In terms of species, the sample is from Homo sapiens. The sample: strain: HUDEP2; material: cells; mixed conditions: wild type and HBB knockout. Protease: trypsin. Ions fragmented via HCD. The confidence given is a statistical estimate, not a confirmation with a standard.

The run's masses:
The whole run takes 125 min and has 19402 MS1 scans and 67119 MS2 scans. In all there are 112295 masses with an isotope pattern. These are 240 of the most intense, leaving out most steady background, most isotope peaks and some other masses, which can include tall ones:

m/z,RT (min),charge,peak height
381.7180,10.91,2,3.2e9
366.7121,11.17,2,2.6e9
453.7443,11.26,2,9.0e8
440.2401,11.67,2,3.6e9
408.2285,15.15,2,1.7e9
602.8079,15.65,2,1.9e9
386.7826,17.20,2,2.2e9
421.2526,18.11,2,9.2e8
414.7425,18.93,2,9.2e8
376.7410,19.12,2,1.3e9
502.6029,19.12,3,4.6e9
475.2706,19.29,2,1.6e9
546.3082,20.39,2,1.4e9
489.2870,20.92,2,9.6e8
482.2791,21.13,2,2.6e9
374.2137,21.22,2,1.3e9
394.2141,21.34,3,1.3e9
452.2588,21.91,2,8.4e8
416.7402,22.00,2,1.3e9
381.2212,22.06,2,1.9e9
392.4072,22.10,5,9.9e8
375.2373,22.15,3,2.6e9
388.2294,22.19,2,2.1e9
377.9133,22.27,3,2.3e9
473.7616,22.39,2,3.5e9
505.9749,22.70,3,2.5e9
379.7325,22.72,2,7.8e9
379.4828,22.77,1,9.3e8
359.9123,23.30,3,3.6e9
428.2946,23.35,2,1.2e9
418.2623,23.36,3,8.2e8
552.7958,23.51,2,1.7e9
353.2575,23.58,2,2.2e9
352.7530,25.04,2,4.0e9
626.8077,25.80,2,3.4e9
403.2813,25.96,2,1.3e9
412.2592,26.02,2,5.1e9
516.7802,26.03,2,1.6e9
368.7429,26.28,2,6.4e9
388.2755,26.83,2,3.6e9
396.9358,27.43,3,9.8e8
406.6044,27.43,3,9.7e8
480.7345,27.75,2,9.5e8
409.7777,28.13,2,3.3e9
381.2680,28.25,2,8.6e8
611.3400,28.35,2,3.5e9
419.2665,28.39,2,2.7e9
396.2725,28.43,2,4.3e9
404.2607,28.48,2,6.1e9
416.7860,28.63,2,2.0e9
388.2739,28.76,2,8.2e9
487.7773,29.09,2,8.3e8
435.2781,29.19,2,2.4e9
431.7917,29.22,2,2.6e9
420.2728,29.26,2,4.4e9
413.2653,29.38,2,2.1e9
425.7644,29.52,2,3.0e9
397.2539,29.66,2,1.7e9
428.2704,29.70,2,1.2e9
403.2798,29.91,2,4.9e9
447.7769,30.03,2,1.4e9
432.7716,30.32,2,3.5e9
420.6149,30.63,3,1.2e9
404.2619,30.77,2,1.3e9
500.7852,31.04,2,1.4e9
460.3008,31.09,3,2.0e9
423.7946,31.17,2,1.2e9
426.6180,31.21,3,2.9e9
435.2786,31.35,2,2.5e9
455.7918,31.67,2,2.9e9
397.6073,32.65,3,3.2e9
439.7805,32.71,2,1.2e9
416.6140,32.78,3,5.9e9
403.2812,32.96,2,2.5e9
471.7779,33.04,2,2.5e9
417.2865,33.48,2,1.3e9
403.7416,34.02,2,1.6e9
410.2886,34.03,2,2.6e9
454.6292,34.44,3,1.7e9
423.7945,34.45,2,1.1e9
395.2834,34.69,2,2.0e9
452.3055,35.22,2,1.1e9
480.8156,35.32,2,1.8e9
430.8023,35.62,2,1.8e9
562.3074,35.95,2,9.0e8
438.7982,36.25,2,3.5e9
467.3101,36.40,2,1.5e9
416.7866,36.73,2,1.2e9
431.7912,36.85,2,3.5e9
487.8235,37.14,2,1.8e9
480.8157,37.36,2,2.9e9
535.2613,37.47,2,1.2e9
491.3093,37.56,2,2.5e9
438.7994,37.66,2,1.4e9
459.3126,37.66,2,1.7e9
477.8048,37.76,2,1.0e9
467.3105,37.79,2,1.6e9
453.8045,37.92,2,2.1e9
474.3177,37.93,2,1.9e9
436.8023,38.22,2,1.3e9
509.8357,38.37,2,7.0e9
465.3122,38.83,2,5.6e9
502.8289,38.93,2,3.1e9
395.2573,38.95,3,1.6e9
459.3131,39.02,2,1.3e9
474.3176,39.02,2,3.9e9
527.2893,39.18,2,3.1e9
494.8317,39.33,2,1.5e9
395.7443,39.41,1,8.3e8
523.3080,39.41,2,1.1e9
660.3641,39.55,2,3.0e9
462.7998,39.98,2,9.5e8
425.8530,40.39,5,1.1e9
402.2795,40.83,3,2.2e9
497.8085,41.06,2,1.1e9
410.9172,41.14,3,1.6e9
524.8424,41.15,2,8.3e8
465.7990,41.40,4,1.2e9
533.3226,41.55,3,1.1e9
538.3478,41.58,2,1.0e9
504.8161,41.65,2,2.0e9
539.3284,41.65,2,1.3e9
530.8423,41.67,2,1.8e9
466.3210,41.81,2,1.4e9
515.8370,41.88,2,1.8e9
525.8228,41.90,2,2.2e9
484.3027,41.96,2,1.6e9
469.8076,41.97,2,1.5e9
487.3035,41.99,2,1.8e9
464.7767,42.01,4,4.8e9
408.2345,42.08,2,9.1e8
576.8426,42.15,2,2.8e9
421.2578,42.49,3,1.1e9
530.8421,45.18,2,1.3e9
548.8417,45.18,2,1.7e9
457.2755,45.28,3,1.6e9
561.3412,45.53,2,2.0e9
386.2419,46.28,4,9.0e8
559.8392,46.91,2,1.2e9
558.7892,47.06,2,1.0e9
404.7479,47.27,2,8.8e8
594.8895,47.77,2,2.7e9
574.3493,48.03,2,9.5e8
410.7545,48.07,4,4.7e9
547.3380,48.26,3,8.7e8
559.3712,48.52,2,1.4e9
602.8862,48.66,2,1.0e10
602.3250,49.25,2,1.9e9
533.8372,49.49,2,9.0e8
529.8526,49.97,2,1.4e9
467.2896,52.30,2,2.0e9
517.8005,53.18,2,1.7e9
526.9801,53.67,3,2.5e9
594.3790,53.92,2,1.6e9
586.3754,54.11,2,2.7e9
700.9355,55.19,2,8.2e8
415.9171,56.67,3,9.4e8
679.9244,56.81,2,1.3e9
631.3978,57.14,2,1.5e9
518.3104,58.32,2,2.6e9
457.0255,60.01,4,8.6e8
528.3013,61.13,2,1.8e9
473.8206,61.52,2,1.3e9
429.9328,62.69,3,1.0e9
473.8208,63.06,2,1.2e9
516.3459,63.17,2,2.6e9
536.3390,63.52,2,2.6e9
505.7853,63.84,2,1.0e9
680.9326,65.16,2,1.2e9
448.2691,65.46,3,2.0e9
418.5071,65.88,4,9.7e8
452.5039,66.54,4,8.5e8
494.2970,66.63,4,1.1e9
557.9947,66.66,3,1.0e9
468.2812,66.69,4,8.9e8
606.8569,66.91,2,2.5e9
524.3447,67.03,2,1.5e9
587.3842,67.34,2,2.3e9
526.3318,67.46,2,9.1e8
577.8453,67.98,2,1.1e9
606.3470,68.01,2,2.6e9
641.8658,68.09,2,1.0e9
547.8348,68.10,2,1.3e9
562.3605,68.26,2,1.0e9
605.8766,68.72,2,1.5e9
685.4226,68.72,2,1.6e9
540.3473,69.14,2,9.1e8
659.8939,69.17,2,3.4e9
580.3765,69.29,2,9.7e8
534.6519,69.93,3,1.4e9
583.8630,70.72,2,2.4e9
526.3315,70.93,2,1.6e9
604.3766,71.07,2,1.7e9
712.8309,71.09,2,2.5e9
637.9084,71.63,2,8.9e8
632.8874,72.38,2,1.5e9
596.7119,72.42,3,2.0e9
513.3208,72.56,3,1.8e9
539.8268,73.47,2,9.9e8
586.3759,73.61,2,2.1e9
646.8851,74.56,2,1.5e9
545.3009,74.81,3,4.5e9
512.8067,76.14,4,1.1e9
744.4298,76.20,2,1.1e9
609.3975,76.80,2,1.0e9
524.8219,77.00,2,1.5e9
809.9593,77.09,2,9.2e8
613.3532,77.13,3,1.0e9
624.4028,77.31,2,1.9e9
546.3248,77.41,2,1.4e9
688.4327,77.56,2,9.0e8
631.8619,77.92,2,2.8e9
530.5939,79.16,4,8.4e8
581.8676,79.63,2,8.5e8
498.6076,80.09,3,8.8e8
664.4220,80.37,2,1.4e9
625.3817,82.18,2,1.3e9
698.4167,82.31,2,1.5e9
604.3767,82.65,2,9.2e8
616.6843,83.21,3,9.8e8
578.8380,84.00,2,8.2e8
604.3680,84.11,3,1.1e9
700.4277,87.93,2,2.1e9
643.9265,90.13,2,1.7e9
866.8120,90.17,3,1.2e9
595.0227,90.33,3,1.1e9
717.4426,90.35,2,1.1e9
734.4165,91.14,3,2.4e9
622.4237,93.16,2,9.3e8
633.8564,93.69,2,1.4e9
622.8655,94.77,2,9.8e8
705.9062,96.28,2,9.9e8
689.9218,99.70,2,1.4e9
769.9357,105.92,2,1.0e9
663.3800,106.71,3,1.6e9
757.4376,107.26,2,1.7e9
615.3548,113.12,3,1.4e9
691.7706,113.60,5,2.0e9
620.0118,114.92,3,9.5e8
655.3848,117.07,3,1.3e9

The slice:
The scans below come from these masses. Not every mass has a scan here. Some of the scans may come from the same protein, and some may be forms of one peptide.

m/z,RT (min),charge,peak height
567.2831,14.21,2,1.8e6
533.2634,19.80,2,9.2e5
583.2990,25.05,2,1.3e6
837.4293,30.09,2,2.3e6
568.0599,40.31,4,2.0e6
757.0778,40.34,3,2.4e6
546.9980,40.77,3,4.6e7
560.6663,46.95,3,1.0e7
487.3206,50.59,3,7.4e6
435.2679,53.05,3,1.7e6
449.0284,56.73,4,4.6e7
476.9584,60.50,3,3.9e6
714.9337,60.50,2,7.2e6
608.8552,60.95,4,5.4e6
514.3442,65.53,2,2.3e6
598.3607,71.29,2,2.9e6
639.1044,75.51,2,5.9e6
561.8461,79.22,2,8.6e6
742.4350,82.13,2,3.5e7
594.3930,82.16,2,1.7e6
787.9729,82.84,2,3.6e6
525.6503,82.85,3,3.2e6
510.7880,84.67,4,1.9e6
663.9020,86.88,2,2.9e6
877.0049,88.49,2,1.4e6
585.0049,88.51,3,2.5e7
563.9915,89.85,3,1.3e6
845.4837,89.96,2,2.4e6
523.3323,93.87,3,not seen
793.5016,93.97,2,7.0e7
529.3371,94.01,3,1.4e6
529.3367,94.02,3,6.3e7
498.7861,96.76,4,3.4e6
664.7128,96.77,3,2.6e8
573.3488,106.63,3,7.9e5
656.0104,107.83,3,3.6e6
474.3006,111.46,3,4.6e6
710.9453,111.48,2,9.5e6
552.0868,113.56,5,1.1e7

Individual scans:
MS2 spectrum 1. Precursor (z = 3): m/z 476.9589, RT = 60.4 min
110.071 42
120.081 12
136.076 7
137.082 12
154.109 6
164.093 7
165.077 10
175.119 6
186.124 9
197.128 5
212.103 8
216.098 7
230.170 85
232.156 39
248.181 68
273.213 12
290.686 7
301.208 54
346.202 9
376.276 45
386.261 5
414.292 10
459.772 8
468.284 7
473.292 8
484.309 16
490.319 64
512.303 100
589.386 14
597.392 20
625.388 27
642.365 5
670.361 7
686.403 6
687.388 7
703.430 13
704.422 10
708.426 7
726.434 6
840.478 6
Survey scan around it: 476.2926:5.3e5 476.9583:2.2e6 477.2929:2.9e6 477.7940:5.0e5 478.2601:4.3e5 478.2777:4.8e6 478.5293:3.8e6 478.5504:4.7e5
Peak assignments: 212.103 internal-PN | 216.098 internal-TN | 230.170 intact tag | 273.213 a1 | 301.208 b1 | 376.276 y1 | 473.292 y2-NH3 | 484.309 a3 | 490.319 y2 | 512.303 b3 | 589.386 y3 | 597.392 a4 | 625.388 b4 | 686.403 y4-NH3 | 703.430 y4 | 708.426 b5-H2O | 726.434 b5 | 840.478 b6
Suggested sequence: [TMT6plex]-APNLTNVNK[TMT6plex]
Posterior probability: 99%
Protein: DNA ligase 4 (LIG4, P49917)

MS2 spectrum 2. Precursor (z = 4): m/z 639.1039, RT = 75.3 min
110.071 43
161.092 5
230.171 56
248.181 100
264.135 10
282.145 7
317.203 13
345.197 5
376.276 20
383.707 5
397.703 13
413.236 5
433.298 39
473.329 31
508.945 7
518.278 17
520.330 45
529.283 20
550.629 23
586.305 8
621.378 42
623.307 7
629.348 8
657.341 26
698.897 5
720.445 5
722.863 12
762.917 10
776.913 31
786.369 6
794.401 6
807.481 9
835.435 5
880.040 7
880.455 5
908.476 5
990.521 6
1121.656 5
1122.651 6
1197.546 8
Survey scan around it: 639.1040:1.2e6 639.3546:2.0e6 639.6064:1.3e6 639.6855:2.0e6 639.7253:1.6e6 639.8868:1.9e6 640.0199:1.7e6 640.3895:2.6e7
Peak assignments: none made
Suggested sequence: not identified

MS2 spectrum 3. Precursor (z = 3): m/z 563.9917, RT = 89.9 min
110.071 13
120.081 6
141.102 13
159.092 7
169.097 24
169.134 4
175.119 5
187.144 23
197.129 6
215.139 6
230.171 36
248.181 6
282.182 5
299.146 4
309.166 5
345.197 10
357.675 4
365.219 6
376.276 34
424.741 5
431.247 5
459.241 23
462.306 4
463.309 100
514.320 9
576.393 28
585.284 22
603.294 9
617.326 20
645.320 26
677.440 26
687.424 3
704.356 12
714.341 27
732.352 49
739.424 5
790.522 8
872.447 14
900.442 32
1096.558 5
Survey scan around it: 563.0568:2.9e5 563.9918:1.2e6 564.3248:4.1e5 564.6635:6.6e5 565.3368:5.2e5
Peak assignments: 141.102 internal-PA-CO | 159.092 immonium W | 169.097 internal-PA | 187.144 internal-LT-CO | 197.129 internal-LT-H2O | 215.139 internal-LT | 230.171 intact tag | 282.182 internal-PAL | 345.197 b1 | 376.276 y1 | 431.247 a2 | 459.241 b2 | 463.309 y2 | 514.320 y8-H2O++ | 576.393 y3 | 617.326 a3 | 645.320 b3 | 677.440 y4 | 704.356 a4 | 714.341 b4-H2O | 732.352 b4 | 790.522 y5 | 872.447 a6 | 900.442 b6 | 1096.558 b8-H2O
Suggested sequence: [TMT6plex]-DNWSPALTISK[TMT6plex]
Posterior probability: 99%
Protein: Ubiquitin-conjugating enzyme E2 E2 (UBE2E2, Q96LR5) (or a close relative)

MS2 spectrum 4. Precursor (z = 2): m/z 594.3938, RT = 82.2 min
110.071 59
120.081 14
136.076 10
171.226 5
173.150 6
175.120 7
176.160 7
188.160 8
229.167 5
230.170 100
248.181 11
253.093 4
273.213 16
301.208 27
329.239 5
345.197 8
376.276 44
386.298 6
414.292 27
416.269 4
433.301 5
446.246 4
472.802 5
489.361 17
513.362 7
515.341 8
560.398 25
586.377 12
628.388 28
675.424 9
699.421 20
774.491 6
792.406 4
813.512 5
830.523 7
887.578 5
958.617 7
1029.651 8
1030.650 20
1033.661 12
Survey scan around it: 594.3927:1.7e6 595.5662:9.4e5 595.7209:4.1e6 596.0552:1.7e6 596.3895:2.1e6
Peak assignments: 230.170 intact tag | 273.213 a1 | 301.208 b1 | 376.276 y1 | 386.298 a2 | 414.292 b2 | 489.361 y2 | 513.362 b3 | 560.398 y3 | 628.388 b4 | 675.424 y4 | 699.421 b5 | 774.491 y5 | 887.578 y6
Suggested sequence: [TMT6plex]-ALVDALK[TMT6plex]
Posterior probability: 50%
Alternative assignments: [TMT6plex]-AIVDAIK[TMT6plex] (prob. 50%)
Leucine and isoleucine cannot be told apart here.
Protein: Antiviral innate immune response receptor RIG-I (RIGI, O95786) (or a close relative)

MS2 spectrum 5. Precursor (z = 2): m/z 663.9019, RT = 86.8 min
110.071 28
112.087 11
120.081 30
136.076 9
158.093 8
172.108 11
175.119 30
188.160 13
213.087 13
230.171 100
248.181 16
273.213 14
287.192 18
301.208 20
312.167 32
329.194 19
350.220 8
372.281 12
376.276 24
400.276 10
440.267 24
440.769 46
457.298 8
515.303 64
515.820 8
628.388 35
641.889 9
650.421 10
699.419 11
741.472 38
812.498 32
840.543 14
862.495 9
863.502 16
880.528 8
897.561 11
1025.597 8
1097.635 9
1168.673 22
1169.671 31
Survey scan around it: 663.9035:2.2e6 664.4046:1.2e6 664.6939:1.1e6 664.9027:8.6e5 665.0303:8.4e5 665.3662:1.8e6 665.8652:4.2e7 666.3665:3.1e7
Peak assignments: 112.087 immonium R-NH3 | 158.093 y1-NH3 | 175.119 y1 | 230.171 intact tag | 287.192 b1 | 312.167 y3-NH3 | 329.194 y3 | 372.281 a2 | 400.276 b2 | 515.303 b3 | 628.388 b4 | 699.419 y7 | 741.472 b5 | 812.498 y8 | 840.543 b6 | 897.561 b7
Suggested sequence: [TMT6plex]-GIDILVGTPGR
Posterior probability: 99%
Protein: Nucleolar RNA helicase 2 (DDX21, Q9NR30) (or a close relative)

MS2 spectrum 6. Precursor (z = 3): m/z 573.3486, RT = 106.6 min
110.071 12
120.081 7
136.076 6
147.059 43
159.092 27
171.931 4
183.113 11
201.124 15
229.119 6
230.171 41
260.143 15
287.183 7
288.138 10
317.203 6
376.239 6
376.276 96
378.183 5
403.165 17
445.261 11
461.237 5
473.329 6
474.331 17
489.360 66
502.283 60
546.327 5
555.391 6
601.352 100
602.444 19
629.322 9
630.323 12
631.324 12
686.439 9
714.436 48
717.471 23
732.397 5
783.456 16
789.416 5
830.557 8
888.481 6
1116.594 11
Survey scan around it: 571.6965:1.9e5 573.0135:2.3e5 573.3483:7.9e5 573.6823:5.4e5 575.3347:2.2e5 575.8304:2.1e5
Peak assignments: 201.124 internal-LD-CO | 229.119 internal-LD | 230.171 intact tag | 260.143 internal-IC[+71.0371]-CO | 288.138 internal-IC[+71.0371] | 317.203 b1 | 376.276 y1 | 403.165 internal-C[+71.0371]LD | 445.261 b2 | 489.360 y2 | 502.283 b3 | 601.352 b4 | 602.444 y3 | 686.439 a5 | 714.436 b5 | 717.471 y4 | 830.557 y5 | 888.481 b6 | 1116.594 b8
Suggested sequence: [+229.1629]-SQGVIC[+71.0371]LDILK[+229.1629]
Posterior probability: 90%
Protein: Ubiquitin-conjugating enzyme E2 E2 (UBE2E2, Q96LR5) (or a close relative)

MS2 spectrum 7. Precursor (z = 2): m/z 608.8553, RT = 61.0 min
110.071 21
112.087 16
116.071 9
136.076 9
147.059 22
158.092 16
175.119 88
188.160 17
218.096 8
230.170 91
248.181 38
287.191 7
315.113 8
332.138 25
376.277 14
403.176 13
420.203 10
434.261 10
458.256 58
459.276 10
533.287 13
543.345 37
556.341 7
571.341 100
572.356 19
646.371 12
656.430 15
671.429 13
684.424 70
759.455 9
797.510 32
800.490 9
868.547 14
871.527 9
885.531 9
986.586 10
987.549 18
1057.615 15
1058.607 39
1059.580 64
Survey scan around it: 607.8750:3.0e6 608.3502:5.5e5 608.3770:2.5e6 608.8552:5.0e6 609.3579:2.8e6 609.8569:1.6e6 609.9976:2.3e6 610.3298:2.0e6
Peak assignments: 112.087 immonium R-NH3 | 158.092 y1-NH3 | 175.119 y1 | 230.170 intact tag | 287.191 b1 | 332.138 y2-NH3 | 403.176 y3-NH3 | 420.203 y3 | 458.256 b3 | 533.287 y4 | 543.345 a4 | 571.341 b4 | 646.371 y5 | 656.430 a5 | 684.424 b5 | 759.455 y6 | 797.510 b6 | 868.547 b7
Suggested sequence: [+229.1629]-GGNIILAC[+71.0371]R
Posterior probability: 90%
Protein: Retinol dehydrogenase 13 (RDH13, Q8NBN7)

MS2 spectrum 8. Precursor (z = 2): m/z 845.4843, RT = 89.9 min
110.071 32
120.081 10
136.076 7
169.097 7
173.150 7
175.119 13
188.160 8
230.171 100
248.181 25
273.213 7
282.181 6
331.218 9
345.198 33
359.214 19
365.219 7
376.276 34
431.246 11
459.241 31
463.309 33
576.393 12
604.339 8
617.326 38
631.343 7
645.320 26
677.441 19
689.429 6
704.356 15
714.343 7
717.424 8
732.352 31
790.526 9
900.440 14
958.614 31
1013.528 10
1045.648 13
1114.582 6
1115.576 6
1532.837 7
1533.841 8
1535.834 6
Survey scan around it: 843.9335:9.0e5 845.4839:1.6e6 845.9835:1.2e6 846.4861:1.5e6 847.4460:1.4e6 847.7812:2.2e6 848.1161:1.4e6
Same neutral mass as scan 3, at another charge and at about the same time. Shared peaks include scan 3's b3, b4, b6, y1, y2, y3, y4 and y5.
Peak assignments: 169.097 internal-PA | 230.171 intact tag | 282.181 internal-PAL | 345.198 b1 | 376.276 y1 | 431.246 a2 | 459.241 b2 | 463.309 y2 | 576.393 y3 | 617.326 a3 | 645.320 b3 | 677.441 y4 | 704.356 a4 | 714.343 b4-H2O | 732.352 b4 | 790.526 y5 | 900.440 b6 | 958.614 y7 | 1013.528 b7 | 1045.648 y8 | 1114.582 b8 | 1115.576 b8 isotope
Suggested sequence: [TMT6plex]-DNWSPALTISK[TMT6plex]
Posterior probability: 99%
Protein: Ubiquitin-conjugating enzyme E2 E2 (UBE2E2, Q96LR5) (or a close relative)

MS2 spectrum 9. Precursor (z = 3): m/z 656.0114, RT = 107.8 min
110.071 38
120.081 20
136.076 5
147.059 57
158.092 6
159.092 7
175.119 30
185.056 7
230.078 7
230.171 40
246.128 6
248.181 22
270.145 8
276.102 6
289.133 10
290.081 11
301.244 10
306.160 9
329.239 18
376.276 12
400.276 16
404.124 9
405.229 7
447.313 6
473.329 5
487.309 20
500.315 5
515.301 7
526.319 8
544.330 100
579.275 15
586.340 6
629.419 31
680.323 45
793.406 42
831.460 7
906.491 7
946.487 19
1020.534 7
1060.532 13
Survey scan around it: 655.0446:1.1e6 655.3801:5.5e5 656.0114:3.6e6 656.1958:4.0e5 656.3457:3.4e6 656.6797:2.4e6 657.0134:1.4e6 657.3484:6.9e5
Peak assignments: 158.092 y1-NH3 | 175.119 y1 | 230.078 internal-DN | 230.171 intact tag | 276.102 internal-TC[+71.0371] | 289.133 y2-NH3 | 290.081 internal-C[+71.0371]D | 301.244 a1 | 306.160 y2 | 329.239 b1 | 400.276 b2 | 404.124 internal-C[+71.0371]DN | 405.229 y3 | 487.309 b3 | 526.319 b4-H2O | 544.330 b4 | 579.275 y4 | 680.323 y5 | 793.406 y6 | 831.460 b6 | 906.491 y7 | 946.487 b7 | 1020.534 y8 | 1060.532 b8
Suggested sequence: [+229.1629]-VASGIC[+71.0371]DNLLTC[+71.0371]VMR
Posterior probability: 90%
Protein: Phosphopantothenoylcysteine decarboxylase (PPCDC, Q96CD2)

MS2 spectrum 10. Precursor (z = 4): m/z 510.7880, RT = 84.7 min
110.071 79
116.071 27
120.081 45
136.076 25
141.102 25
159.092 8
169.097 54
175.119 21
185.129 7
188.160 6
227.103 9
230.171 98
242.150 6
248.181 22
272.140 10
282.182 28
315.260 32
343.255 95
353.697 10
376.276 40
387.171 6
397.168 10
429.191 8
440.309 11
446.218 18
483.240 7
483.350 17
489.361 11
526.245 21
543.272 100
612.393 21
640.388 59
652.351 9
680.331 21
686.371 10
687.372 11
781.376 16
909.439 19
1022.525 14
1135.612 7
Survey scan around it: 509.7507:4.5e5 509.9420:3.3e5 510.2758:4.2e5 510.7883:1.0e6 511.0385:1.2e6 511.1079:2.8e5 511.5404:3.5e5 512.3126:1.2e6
Peak assignments: 110.071 immonium H | 141.102 internal-PA-CO | 169.097 internal-PA | 175.119 y1 | 185.129 internal-AL | 227.103 internal-EP | 230.171 intact tag | 242.150 internal-LQ | 272.140 y4++ | 282.182 internal-PAL | 315.260 a1 | 343.255 b1 | 429.191 y3-NH3 | 440.309 b2 | 446.218 y3 | 483.350 a3 | 526.245 y4-NH3 | 543.272 y4 | 612.393 a4 | 640.388 b4 | 652.351 y11++ | 680.331 y5 | 781.376 y6 | 909.439 y7 | 1022.525 y8 | 1135.612 y9
Suggested sequence: [+229.1629]-LPAEPPALLQTHPPC[+71.0371]R
Posterior probability: 90%
Protein: A-kinase anchor protein 1, mitochondrial (AKAP1, Q92667)

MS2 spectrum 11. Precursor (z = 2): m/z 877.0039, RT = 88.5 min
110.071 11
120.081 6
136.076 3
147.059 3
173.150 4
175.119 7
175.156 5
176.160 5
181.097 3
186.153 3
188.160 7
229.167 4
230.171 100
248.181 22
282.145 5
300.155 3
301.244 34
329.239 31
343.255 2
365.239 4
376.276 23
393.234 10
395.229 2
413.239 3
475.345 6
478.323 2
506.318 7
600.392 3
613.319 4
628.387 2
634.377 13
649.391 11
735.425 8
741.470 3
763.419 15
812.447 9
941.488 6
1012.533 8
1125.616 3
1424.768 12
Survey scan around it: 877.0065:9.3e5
Peak assignments: 136.076 immonium Y | 230.171 intact tag | 282.145 internal-PTT-H2O | 300.155 internal-PTT | 301.244 a1 | 329.239 b1 | 376.276 y1 | 413.239 internal-PTTL | 475.345 y2 | 600.392 a4 | 613.319 internal-PTTLAE | 628.387 b4 | 649.391 y3 | 741.470 b5 | 812.447 y4 | 1012.533 y6 | 1125.616 y7 | 1424.768 y10
Suggested sequence: [+229.1629]-VPTTLAEYC[+71.0371]VK[+229.1629]
Posterior probability: 90%
Protein: Ubiquitin-conjugating enzyme E2 R1 (CDC34, P49427)

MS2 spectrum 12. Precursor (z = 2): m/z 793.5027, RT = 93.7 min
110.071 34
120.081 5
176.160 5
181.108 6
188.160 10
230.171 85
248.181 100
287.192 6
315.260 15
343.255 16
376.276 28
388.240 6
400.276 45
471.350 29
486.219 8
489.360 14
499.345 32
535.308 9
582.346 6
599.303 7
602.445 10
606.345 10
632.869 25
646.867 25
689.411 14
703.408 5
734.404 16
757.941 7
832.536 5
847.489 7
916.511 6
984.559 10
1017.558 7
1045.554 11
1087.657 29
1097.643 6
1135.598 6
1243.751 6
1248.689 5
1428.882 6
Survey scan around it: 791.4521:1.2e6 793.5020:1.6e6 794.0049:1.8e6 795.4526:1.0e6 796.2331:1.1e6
Peak assignments: 230.171 intact tag | 315.260 a1 | 343.255 b1 | 376.276 y1 | 400.276 b2 | 471.350 a3 | 486.219 internal-PSATE | 489.360 y2 | 499.345 b3 | 599.303 internal-PSATEI | 602.445 y3 | 832.536 y5 | 984.559 b8 | 1087.657 y8 | 1097.643 b9 | 1243.751 y10
Suggested sequence: [TMT6plex]-IGVPSATEIIK[TMT6plex]
Posterior probability: 99%
Protein: Nucleolar RNA helicase 2 (DDX21, Q9NR30)

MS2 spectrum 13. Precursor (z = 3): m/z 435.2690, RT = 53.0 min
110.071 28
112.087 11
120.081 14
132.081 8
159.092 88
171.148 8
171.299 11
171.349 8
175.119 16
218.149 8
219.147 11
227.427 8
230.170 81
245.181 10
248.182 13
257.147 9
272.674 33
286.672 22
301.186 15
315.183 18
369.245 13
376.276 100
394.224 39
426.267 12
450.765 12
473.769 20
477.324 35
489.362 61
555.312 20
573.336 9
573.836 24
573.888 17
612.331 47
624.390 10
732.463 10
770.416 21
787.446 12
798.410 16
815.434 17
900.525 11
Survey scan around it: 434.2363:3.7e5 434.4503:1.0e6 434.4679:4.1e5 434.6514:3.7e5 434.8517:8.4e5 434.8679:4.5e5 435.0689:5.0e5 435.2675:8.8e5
Peak assignments: 112.087 immonium R-NH3 | 159.092 immonium W | 230.170 intact tag | 245.181 y2++ | 286.672 b3++ | 315.183 b4++ | 376.276 y1 | 426.267 b2-NH3 | 450.765 y6-H2O++ | 489.362 y2 | 555.312 b3-NH3 | 612.331 b4-NH3 | 732.463 y4 | 787.446 a5 | 798.410 b5-NH3 | 815.434 b5 | 900.525 y6-H2O
Suggested sequence: [TMT6plex]-RGEGWLK[TMT6plex]
Posterior probability: 95%
Protein: DNA ligase 4 (LIG4, P49917)

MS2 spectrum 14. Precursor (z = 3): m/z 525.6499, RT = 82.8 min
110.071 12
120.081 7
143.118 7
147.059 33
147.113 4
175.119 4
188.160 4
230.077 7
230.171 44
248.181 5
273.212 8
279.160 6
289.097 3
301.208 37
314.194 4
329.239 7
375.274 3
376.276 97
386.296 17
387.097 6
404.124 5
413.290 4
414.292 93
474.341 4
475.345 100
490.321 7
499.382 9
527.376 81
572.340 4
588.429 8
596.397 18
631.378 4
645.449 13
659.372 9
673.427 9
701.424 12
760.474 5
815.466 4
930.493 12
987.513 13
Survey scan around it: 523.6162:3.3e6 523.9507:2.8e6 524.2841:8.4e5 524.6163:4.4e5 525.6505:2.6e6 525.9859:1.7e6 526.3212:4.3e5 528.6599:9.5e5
Peak assignments: 230.077 internal-ND | 230.171 intact tag | 273.212 a1 | 289.097 internal-C[+71.0371]N | 301.208 b1 | 376.276 y1 | 386.296 a2 | 404.124 internal-C[+71.0371]ND | 414.292 b2 | 475.345 y2 | 499.382 a3 | 527.376 b3 | 588.429 y3 | 645.449 y4 | 673.427 a4 | 701.424 b4 | 760.474 y5 | 815.466 b5 | 930.493 b6 | 987.513 b7
Suggested sequence: [+229.1629]-AILC[+71.0371]NDGLVK[+229.1629]
Posterior probability: 90%
Protein: PRKCA-binding protein (PICK1, Q9NRD5)

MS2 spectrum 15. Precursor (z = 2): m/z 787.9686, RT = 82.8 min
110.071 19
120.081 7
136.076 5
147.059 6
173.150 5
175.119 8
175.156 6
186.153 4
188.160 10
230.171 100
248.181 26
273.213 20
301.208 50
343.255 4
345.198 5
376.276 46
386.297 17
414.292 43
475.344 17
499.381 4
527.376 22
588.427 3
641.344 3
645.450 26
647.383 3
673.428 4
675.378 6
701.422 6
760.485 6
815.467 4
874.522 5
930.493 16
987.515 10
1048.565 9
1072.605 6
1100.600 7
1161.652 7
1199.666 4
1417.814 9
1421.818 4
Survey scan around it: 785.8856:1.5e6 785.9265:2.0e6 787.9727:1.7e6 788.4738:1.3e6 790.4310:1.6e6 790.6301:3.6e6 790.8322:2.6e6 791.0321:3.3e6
The same neutral mass as scan 14, at another charge and at about the same time. Recurring here: scan 14's b4, b5, b6, b7, y1, y2, y3 and y4.
Peak assignments: 230.171 intact tag | 273.213 a1 | 301.208 b1 | 376.276 y1 | 386.297 a2 | 414.292 b2 | 475.344 y2 | 499.381 a3 | 527.376 b3 | 588.427 y3 | 645.450 y4 | 673.428 a4 | 701.422 b4 | 815.467 b5 | 874.522 y6 | 930.493 b6 | 987.515 b7 | 1048.565 y7 | 1072.605 a8 | 1100.600 b8 | 1161.652 y8 | 1199.666 b9
Suggested sequence: [+229.1629]-AILC[+71.0371]NDGLVK[+229.1629]
Posterior probability: 90%
Protein: PRKCA-binding protein (PICK1, Q9NRD5)

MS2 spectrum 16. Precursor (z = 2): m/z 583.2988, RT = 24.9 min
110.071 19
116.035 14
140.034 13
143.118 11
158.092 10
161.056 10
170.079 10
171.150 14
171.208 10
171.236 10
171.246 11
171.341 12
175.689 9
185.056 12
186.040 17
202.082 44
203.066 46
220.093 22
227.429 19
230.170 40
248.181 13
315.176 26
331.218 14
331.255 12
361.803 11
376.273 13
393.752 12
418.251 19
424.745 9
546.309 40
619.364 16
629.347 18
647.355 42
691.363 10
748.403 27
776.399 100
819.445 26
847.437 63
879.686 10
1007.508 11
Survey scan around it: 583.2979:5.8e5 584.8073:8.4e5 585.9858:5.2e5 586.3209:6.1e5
Peak assignments: 202.082 y2-H2O | 203.066 y2-NH3 | 220.093 y2 | 230.170 intact tag | 331.218 b1 | 418.251 b2 | 546.309 b3 | 619.364 a4 | 629.347 b4-H2O | 647.355 b4 | 748.403 a5 | 776.399 b5 | 819.445 a6 | 847.437 b6
Suggested sequence: [TMT6plex]-TSQTEAVNS
Posterior probability: 99%
Protein: Spermatogenesis-associated serine-rich protein 2 (SPATS2, Q86XZ4)

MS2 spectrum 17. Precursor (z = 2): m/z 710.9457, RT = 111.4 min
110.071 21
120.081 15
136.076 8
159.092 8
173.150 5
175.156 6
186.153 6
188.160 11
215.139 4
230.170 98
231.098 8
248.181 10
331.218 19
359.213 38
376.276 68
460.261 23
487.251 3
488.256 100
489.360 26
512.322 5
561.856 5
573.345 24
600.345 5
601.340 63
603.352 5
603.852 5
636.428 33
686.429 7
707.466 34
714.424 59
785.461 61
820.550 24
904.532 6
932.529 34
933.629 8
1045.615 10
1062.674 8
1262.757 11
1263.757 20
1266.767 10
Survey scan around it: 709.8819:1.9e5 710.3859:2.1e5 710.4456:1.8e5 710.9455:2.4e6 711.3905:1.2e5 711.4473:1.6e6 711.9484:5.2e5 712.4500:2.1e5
Peak assignments: 120.081 immonium F | 230.170 intact tag | 331.218 a1 | 359.213 b1 | 376.276 y1 | 460.261 a2 | 488.256 b2 | 489.360 y2 | 573.345 a3 | 601.340 b3 | 636.428 y3 | 686.429 a4 | 707.466 y4 | 714.424 b4 | 785.461 b5 | 820.550 y5 | 904.532 a6 | 932.529 b6 | 933.629 y6 | 1045.615 b7 | 1062.674 y7
Suggested sequence: [TMT6plex]-EEILAFIK[TMT6plex]
Posterior probability: 99%
Protein: Geranylgeranyl transferase type-2 subunit beta (RABGGTB, P53611)

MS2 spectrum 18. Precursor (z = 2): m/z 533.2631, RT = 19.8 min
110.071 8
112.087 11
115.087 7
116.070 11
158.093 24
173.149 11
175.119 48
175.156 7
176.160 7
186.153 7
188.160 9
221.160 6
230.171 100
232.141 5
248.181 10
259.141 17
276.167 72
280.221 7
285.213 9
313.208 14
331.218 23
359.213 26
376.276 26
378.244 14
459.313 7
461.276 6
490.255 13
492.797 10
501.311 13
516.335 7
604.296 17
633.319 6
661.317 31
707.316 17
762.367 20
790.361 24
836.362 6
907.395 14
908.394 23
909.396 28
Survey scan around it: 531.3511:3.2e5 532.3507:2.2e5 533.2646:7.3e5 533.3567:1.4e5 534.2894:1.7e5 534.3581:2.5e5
Peak assignments: 112.087 immonium R-NH3 | 158.093 y1-NH3 | 175.119 y1 | 230.171 intact tag | 259.141 y2-NH3 | 276.167 y2 | 331.218 a1 | 359.213 b1 | 490.255 b2 | 604.296 b3 | 633.319 a4 | 661.317 b4 | 707.316 y6 | 762.367 a5 | 790.361 b5
Suggested sequence: [TMT6plex]-EMNGETR
Posterior probability: 99%
Protein: Nucleolar RNA helicase 2 (DDX21, Q9NR30)

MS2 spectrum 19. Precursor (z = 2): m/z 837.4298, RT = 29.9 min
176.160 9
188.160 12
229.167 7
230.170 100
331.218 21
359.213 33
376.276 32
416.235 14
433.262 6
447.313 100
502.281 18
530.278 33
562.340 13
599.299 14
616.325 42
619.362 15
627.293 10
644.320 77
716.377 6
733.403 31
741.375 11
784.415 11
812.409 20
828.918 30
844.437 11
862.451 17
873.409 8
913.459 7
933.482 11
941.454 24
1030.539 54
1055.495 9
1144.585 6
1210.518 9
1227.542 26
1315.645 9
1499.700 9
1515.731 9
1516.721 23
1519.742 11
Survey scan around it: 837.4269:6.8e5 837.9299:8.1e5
Peak assignments: 230.170 intact tag | 331.218 a1 | 359.213 b1 | 376.276 y1 | 416.235 b2 | 447.313 y2 | 502.281 a3 | 530.278 b3 | 562.340 y3 | 616.325 a4 | 619.362 y4 | 627.293 b4-NH3 | 644.320 b4 | 716.377 y5-NH3 | 733.403 y5 | 741.375 b5 | 784.415 a6 | 812.409 b6 | 828.918 precursor-NH3++ | 844.437 y6-H2O | 862.451 y6 | 913.459 a7 | 933.482 y7 | 941.454 b7 | 1030.539 y8 | 1055.495 b8 | 1144.585 y9 | 1210.518 b10-NH3 | 1227.542 b10 | 1315.645 y11
Suggested sequence: [TMT6plex]-EGNNPAENGDAK[TMT6plex]
Posterior probability: 99%
Protein: Non-histone chromosomal protein HMG-17 (HMGN2, P05204)

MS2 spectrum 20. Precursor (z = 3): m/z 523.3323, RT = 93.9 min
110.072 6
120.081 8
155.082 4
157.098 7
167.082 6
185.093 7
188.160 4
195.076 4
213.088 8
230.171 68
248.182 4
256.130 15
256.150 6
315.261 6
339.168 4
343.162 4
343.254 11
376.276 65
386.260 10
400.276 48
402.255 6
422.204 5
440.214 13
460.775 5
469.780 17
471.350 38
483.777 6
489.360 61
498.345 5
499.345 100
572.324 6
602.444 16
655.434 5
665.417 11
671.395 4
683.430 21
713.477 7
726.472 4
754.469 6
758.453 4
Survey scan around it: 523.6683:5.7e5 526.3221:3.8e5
Compared with scan 12, this peptide measures about 18.02 Da lighter. Recurring here: scan 12's b1, b2, b3, y1, y2 and y3.
Peak assignments: 155.082 internal-AT[Dehydrated] | 157.098 internal-GV | 167.082 internal-PS-H2O | 185.093 internal-PS | 195.076 internal-T[Dehydrated]E-H2O | 213.088 internal-T[Dehydrated]E | 230.171 intact tag | 256.130 internal-PSA | 315.261 a1 | 339.168 internal-PSAT[Dehydrated] | 343.254 b1 | 376.276 y1 | 400.276 b2 | 471.350 a3 | 489.360 y2 | 499.345 b3 | 602.444 y3 | 655.434 a5 | 665.417 b5-H2O | 683.430 b5 | 713.477 y4-H2O | 726.472 a6 | 754.469 b6
Suggested sequence: [TMT6plex]-IGVPSAT[Dehydrated]EIIK[TMT6plex]
Posterior probability: 60%
Alternative assignments: [TMT6plex]-IGVPSATE[Dehydrated]IIK[TMT6plex] (prob. 30%)
The doubt is over which residue is modified.
Protein: Nucleolar RNA helicase 2 (DDX21, Q9NR30)

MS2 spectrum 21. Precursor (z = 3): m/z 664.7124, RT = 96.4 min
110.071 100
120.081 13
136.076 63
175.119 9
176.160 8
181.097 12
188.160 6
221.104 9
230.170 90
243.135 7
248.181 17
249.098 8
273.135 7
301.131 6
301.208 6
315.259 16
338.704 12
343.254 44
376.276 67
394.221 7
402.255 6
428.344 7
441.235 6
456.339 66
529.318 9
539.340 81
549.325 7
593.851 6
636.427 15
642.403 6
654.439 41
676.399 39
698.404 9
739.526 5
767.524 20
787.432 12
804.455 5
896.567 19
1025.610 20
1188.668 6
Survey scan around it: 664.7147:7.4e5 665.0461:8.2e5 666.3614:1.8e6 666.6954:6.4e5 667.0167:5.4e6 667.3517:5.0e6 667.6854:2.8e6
Peak assignments: 110.071 immonium H | 136.076 immonium Y | 230.170 intact tag | 243.135 internal-LE | 273.135 internal-HY-CO | 301.131 internal-HY | 315.259 a1 | 338.704 y3++ | 343.254 b1 | 376.276 y1 | 394.221 y4-NH3++ | 428.344 a2 | 441.235 internal-PTLE | 456.339 b2 | 539.340 y2 | 636.427 b4-H2O | 654.439 b4 | 676.399 y3 | 739.526 a5 | 767.524 b5 | 787.432 y4-NH3 | 804.455 y4 | 896.567 b6 | 1025.610 b7 | 1188.668 b8
Suggested sequence: [TMT6plex]-IIPTLEEYQHYK[TMT6plex]
Posterior probability: 99%
Protein: Isoform 3 of Heterogeneous nuclear ribonucleoprotein K (HNRNPK, P61978-3)

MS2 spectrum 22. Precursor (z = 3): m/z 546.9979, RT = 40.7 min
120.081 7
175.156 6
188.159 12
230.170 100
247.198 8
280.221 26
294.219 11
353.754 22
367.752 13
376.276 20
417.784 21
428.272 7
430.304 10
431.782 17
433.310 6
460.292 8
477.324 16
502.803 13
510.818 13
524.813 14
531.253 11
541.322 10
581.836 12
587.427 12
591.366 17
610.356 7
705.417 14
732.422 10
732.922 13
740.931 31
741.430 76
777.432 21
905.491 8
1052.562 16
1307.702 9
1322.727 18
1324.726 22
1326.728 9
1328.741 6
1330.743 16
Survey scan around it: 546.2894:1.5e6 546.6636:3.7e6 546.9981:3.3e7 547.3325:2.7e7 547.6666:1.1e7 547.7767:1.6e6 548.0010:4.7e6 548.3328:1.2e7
Peak assignments: 120.081 immonium F | 230.170 intact tag | 294.219 b1++ | 367.752 b2++ | 376.276 y1 | 431.782 b3++ | 460.292 b4++ | 477.324 y2 | 524.813 b5++ | 541.322 precursor-NH3+++ | 581.836 b6++ | 587.427 b1 | 591.366 y3 | 777.432 y5 | 905.491 y6 | 1052.562 y7
Suggested sequence: [TMT6plex]-K[TMT6plex]FQGENTK[TMT6plex]
Posterior probability: 99%
Protein: Coiled-coil domain-containing protein 124 (CCDC124, Q96CT7)

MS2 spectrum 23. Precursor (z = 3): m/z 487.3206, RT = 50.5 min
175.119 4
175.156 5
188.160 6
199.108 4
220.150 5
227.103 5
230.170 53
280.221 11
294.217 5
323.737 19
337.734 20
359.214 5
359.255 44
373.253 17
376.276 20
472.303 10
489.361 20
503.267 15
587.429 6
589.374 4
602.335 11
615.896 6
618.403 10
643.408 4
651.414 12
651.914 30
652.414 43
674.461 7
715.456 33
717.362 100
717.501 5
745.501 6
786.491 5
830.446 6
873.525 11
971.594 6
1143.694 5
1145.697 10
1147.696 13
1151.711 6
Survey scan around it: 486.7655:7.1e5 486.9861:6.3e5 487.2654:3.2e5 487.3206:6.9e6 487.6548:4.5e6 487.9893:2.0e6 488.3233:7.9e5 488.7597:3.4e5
Peak assignments: 230.170 intact tag | 294.217 b1++ | 373.253 b3++ | 376.276 y1 | 489.361 y2 | 587.429 b1 | 618.403 y3 | 715.456 y4 | 717.501 a3 | 745.501 b3 | 873.525 y6 | 971.594 b5
Suggested sequence: [TMT6plex]-K[TMT6plex]ASPEIK[TMT6plex]
Posterior probability: 55%
Alternative assignments: [TMT6plex]-K[TMT6plex]SAPEIK[TMT6plex] (prob. 15%); anything else (prob. 30%)
These differ by one swap of neighbours.
Protein: Zinc finger protein 69 (ZNF69, Q9UC07), if the peptide is right

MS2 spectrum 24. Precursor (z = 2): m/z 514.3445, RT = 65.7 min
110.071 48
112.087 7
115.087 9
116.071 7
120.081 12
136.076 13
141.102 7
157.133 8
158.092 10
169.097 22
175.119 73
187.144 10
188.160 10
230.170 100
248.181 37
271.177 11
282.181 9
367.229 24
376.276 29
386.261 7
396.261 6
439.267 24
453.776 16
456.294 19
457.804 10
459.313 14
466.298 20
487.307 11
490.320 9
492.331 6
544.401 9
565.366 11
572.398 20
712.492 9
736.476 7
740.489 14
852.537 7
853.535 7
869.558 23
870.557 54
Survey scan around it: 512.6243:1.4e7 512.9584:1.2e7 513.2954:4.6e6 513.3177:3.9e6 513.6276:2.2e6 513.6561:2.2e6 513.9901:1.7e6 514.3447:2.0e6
Peak assignments: none made
Suggested sequence: no reliable match

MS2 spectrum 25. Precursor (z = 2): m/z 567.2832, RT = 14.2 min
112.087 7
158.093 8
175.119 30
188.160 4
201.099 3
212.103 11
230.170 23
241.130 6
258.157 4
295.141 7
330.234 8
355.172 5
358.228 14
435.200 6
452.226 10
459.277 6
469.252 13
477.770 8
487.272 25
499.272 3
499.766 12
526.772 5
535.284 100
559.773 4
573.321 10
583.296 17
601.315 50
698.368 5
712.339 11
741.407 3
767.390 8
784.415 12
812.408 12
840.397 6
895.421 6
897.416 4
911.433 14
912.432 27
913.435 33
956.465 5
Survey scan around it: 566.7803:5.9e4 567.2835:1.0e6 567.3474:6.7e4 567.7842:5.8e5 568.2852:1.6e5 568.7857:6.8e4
Peak assignments: 112.087 immonium R-NH3 | 158.093 y1-NH3 | 175.119 y1 | 230.170 intact tag | 258.157 y2-CH4SO | 330.234 a1 | 358.228 b1 | 459.277 a2 | 469.252 y4-CH4SO | 487.272 b2 | 535.284 precursor-CH4SO++ | 573.321 a3 | 583.296 y5-CH4SO | 601.315 b3 | 698.368 b4 | 712.339 y6-CH4SO | 784.415 a5 | 812.408 b5
Suggested sequence: [TMT6plex]-QENPNM[Oxidation]R
Posterior probability: 99%
Protein: Coiled-coil domain-containing protein 124 (CCDC124, Q96CT7)

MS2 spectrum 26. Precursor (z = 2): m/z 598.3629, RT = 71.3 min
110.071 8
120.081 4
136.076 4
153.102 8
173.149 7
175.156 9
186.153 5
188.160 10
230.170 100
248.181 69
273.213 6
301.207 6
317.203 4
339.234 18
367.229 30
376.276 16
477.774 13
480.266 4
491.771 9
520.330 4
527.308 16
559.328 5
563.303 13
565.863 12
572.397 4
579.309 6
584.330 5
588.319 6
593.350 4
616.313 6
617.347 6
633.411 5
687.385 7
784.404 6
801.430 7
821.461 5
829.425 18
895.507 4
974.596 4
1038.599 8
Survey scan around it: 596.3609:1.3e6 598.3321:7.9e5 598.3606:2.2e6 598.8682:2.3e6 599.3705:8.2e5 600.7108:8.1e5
Peak assignments: 120.081 immonium F | 230.170 intact tag | 273.213 a1 | 301.207 b1 | 376.276 y1 | 520.330 y3 | 563.303 b3 | 633.411 y4 | 895.507 y6
Suggested sequence: [TMT6plex]-AFDLSGK[TMT6plex]
Posterior probability: 90%
Protein: TBC1 domain family member 25 (TBC1D25, Q3MII6)

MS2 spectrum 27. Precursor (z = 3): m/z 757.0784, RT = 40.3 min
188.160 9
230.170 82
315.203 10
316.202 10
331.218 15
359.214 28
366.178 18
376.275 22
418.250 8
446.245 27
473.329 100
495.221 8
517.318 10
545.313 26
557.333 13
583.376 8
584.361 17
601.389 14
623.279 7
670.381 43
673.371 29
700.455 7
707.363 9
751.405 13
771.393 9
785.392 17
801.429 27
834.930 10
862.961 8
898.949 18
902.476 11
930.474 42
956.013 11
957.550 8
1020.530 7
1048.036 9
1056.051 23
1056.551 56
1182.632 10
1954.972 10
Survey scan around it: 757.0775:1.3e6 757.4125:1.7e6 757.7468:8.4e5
Peak assignments: 230.170 intact tag | 331.218 a1 | 359.214 b1 | 376.275 y1 | 418.250 a2 | 446.245 b2 | 473.329 y2 | 517.318 a3 | 545.313 b3 | 557.333 y7++ | 583.376 y3-H2O | 584.361 y3-NH3 | 601.389 y3 | 670.381 y9++ | 673.371 b4 | 700.455 y4 | 751.405 precursor-NH3+++ | 785.392 b11++ | 801.429 b5 | 834.930 b12++ | 862.961 y12++ | 898.949 b13++ | 902.476 a6 | 930.474 b6 | 956.013 y14++ | 957.550 y6
Suggested sequence: [TMT6plex]-ESVQQEPEREQVQPK[TMT6plex]
Posterior probability: 99%
Protein: Ubiquitin-conjugating enzyme E2 E2 (UBE2E2, Q96LR5)

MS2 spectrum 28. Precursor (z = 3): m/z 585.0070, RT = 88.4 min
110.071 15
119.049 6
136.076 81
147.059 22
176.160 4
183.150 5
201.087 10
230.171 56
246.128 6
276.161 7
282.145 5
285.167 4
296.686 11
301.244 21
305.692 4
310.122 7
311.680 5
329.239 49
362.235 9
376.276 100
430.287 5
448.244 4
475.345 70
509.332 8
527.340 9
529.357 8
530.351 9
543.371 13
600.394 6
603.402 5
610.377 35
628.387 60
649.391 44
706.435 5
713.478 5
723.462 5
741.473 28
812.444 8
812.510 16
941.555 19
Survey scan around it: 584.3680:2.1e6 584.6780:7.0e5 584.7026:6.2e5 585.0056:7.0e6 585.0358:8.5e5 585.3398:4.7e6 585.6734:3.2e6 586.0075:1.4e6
The same neutral mass as scan 11, in a different charge state and at about the same time. Shared peaks include that scan's b1, b4, b5, y1, y2 and y3.
Peak assignments: 136.076 immonium Y | 201.087 internal-AE | 230.171 intact tag | 301.244 a1 | 329.239 b1 | 376.276 y1 | 475.345 y2 | 509.332 b3-H2O | 527.340 b3 | 600.394 a4 | 610.377 b4-H2O | 628.387 b4 | 649.391 y3 | 713.478 a5 | 723.462 b5-H2O | 741.473 b5 | 812.510 b6 | 941.555 b7
Suggested sequence: [+229.1629]-VPTTLAEYC[+71.0371]VK[+229.1629]
Posterior probability: 90%
Protein: Ubiquitin-conjugating enzyme E2 R1 (CDC34, P49427)

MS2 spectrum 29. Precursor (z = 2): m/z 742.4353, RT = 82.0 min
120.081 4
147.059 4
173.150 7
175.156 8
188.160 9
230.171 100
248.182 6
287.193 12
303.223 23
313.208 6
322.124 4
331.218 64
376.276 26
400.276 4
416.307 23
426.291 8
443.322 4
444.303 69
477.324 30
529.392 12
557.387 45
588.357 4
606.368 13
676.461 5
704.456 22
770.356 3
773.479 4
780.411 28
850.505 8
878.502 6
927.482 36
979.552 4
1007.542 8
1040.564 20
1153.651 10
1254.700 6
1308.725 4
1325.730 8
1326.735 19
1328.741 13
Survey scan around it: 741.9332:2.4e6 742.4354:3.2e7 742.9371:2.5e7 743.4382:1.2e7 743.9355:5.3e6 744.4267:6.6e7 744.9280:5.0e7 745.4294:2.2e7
Peak assignments: 120.081 immonium F | 230.171 intact tag | 303.223 a1 | 322.124 internal-FC[+71.0371] | 331.218 b1 | 376.276 y1 | 416.307 a2 | 426.291 b2-H2O | 444.303 b2 | 477.324 y2 | 529.392 a3 | 557.387 b3 | 588.357 y3-H2O | 606.368 y3 | 676.461 a4 | 704.456 b4 | 780.411 y4 | 850.505 a5 | 878.502 b5 | 927.482 y5 | 979.552 a6 | 1007.542 b6 | 1040.564 y6 | 1153.651 y7
Suggested sequence: [+229.1629]-TIIFC[+71.0371]ETK[+229.1629]
Posterior probability: 90%
Protein: Nucleolar RNA helicase 2 (DDX21, Q9NR30)

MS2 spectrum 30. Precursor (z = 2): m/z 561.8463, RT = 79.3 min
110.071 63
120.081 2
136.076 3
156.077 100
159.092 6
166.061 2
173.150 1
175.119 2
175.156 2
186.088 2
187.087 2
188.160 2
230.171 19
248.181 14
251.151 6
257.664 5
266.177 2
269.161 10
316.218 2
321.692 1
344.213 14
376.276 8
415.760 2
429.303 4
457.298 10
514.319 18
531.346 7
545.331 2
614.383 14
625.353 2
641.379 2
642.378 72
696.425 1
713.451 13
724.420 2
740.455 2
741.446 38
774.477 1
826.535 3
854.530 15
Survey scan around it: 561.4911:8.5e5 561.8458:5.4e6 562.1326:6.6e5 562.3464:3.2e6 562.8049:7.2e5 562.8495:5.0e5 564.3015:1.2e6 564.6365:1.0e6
Peak assignments: 110.071 immonium H | 156.077 y1 | 186.088 internal-GQ | 230.171 intact tag | 251.151 y2-H2O | 269.161 y2 | 316.218 a1 | 344.213 b1 | 429.303 a2 | 457.298 b2 | 514.319 b3 | 614.383 a4 | 625.353 b4-NH3 | 642.378 b4 | 713.451 a5 | 724.420 b5-NH3 | 741.446 b5 | 826.535 a6 | 854.530 b6
Suggested sequence: [TMT6plex]-NLGQVLLH
Posterior probability: 99%
Protein: Protein SAAL1 (SAAL1, Q96ER3)

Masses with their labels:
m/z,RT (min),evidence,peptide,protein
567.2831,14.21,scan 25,[TMT6plex]-QENPNM[Oxidation]R,CCDC124
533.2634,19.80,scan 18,[TMT6plex]-EMNGETR,DDX21
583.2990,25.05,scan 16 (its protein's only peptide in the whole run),[TMT6plex]-TSQTEAVNS,SPATS2 (rests on one peptide)
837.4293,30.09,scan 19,[TMT6plex]-EGNNPAENGDAK[TMT6plex],HMGN2
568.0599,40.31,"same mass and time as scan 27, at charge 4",[TMT6plex]-ESVQQEPEREQVQPK[TMT6plex],UBE2E2
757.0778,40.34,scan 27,[TMT6plex]-ESVQQEPEREQVQPK[TMT6plex],UBE2E2
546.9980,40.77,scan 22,[TMT6plex]-K[TMT6plex]FQGENTK[TMT6plex],CCDC124
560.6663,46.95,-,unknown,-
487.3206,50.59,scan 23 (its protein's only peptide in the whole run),[TMT6plex]-K[TMT6plex]ASPEIK[TMT6plex] (uncertain),"ZNF69, if the peptide is right (rests on one peptide)"
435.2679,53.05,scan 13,[TMT6plex]-RGEGWLK[TMT6plex],LIG4
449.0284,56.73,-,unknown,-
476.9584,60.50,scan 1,[TMT6plex]-APNLTNVNK[TMT6plex],LIG4
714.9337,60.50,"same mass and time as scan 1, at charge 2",[TMT6plex]-APNLTNVNK[TMT6plex],LIG4
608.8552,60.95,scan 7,[+229.1629]-GGNIILAC[+71.0371]R,RDH13
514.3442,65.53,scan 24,unknown,-
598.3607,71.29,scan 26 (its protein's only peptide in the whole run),[TMT6plex]-AFDLSGK[TMT6plex],TBC1D25 (rests on one peptide)
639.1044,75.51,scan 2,unknown,-
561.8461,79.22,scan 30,[TMT6plex]-NLGQVLLH,SAAL1
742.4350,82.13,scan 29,[+229.1629]-TIIFC[+71.0371]ETK[+229.1629],DDX21
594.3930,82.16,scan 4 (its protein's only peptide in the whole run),[TMT6plex]-ALVDALK[TMT6plex] (I or L uncertain),RIGI (or a close relative) (rests on one peptide)
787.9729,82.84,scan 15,[+229.1629]-AILC[+71.0371]NDGLVK[+229.1629],PICK1
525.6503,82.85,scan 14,[+229.1629]-AILC[+71.0371]NDGLVK[+229.1629],PICK1
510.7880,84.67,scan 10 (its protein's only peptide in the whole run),[+229.1629]-LPAEPPALLQTHPPC[+71.0371]R,AKAP1 (rests on one peptide)
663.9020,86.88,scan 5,[TMT6plex]-GIDILVGTPGR,DDX21 (or a close relative)
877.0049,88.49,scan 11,[+229.1629]-VPTTLAEYC[+71.0371]VK[+229.1629],CDC34
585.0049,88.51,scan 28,[+229.1629]-VPTTLAEYC[+71.0371]VK[+229.1629],CDC34
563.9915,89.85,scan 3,[TMT6plex]-DNWSPALTISK[TMT6plex],UBE2E2 (or a close relative)
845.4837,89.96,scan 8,[TMT6plex]-DNWSPALTISK[TMT6plex],UBE2E2 (or a close relative)
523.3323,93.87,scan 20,[TMT6plex]-IGVPSAT[Dehydrated]EIIK[TMT6plex] (site uncertain),DDX21
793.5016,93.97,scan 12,[TMT6plex]-IGVPSATEIIK[TMT6plex],DDX21
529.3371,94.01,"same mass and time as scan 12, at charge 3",[TMT6plex]-IGVPSATEIIK[TMT6plex],DDX21
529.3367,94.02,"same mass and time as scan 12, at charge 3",[TMT6plex]-IGVPSATEIIK[TMT6plex],DDX21
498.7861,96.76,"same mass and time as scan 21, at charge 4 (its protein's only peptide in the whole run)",[TMT6plex]-IIPTLEEYQHYK[TMT6plex],HNRNPK (rests on one peptide)
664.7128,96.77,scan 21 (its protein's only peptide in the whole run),[TMT6plex]-IIPTLEEYQHYK[TMT6plex],HNRNPK (rests on one peptide)
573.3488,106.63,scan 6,[+229.1629]-SQGVIC[+71.0371]LDILK[+229.1629],UBE2E2 (or a close relative)
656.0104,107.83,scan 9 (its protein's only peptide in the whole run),[+229.1629]-VASGIC[+71.0371]DNLLTC[+71.0371]VMR,PPCDC (rests on one peptide)
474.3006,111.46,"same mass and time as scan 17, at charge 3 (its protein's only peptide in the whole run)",[TMT6plex]-EEILAFIK[TMT6plex],RABGGTB (rests on one peptide)
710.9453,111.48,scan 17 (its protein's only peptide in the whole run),[TMT6plex]-EEILAFIK[TMT6plex],RABGGTB (rests on one peptide)
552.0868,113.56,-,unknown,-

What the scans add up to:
- Scans 1 and 13: 2 peptides of DNA ligase 4 (LIG4, P49917). These scans cover residues 443-449 and 646-654 of its 911 residues.
- Scans 3, 6, 8 and 27: 3 peptides of Ubiquitin-conjugating enzyme E2 E2 (UBE2E2, Q96LR5). These scans cover residues 25-39 and 134-155 of its 201 residues. 2 of the peptides could also come from a close relative.
- Scans 5, 12, 18, 20 and 29: 4 peptides of Nucleolar RNA helicase 2 (DDX21, Q9NR30). These scans cover residues 138-144, 308-318, 441-448 and 563-573 of its 783 residues. 1 of the peptides could also come from a close relative.
- Scans 22 and 25: 2 peptides of Coiled-coil domain-containing protein 124 (CCDC124, Q96CT7). These scans cover residues 4-11 and 186-192 of its 223 residues.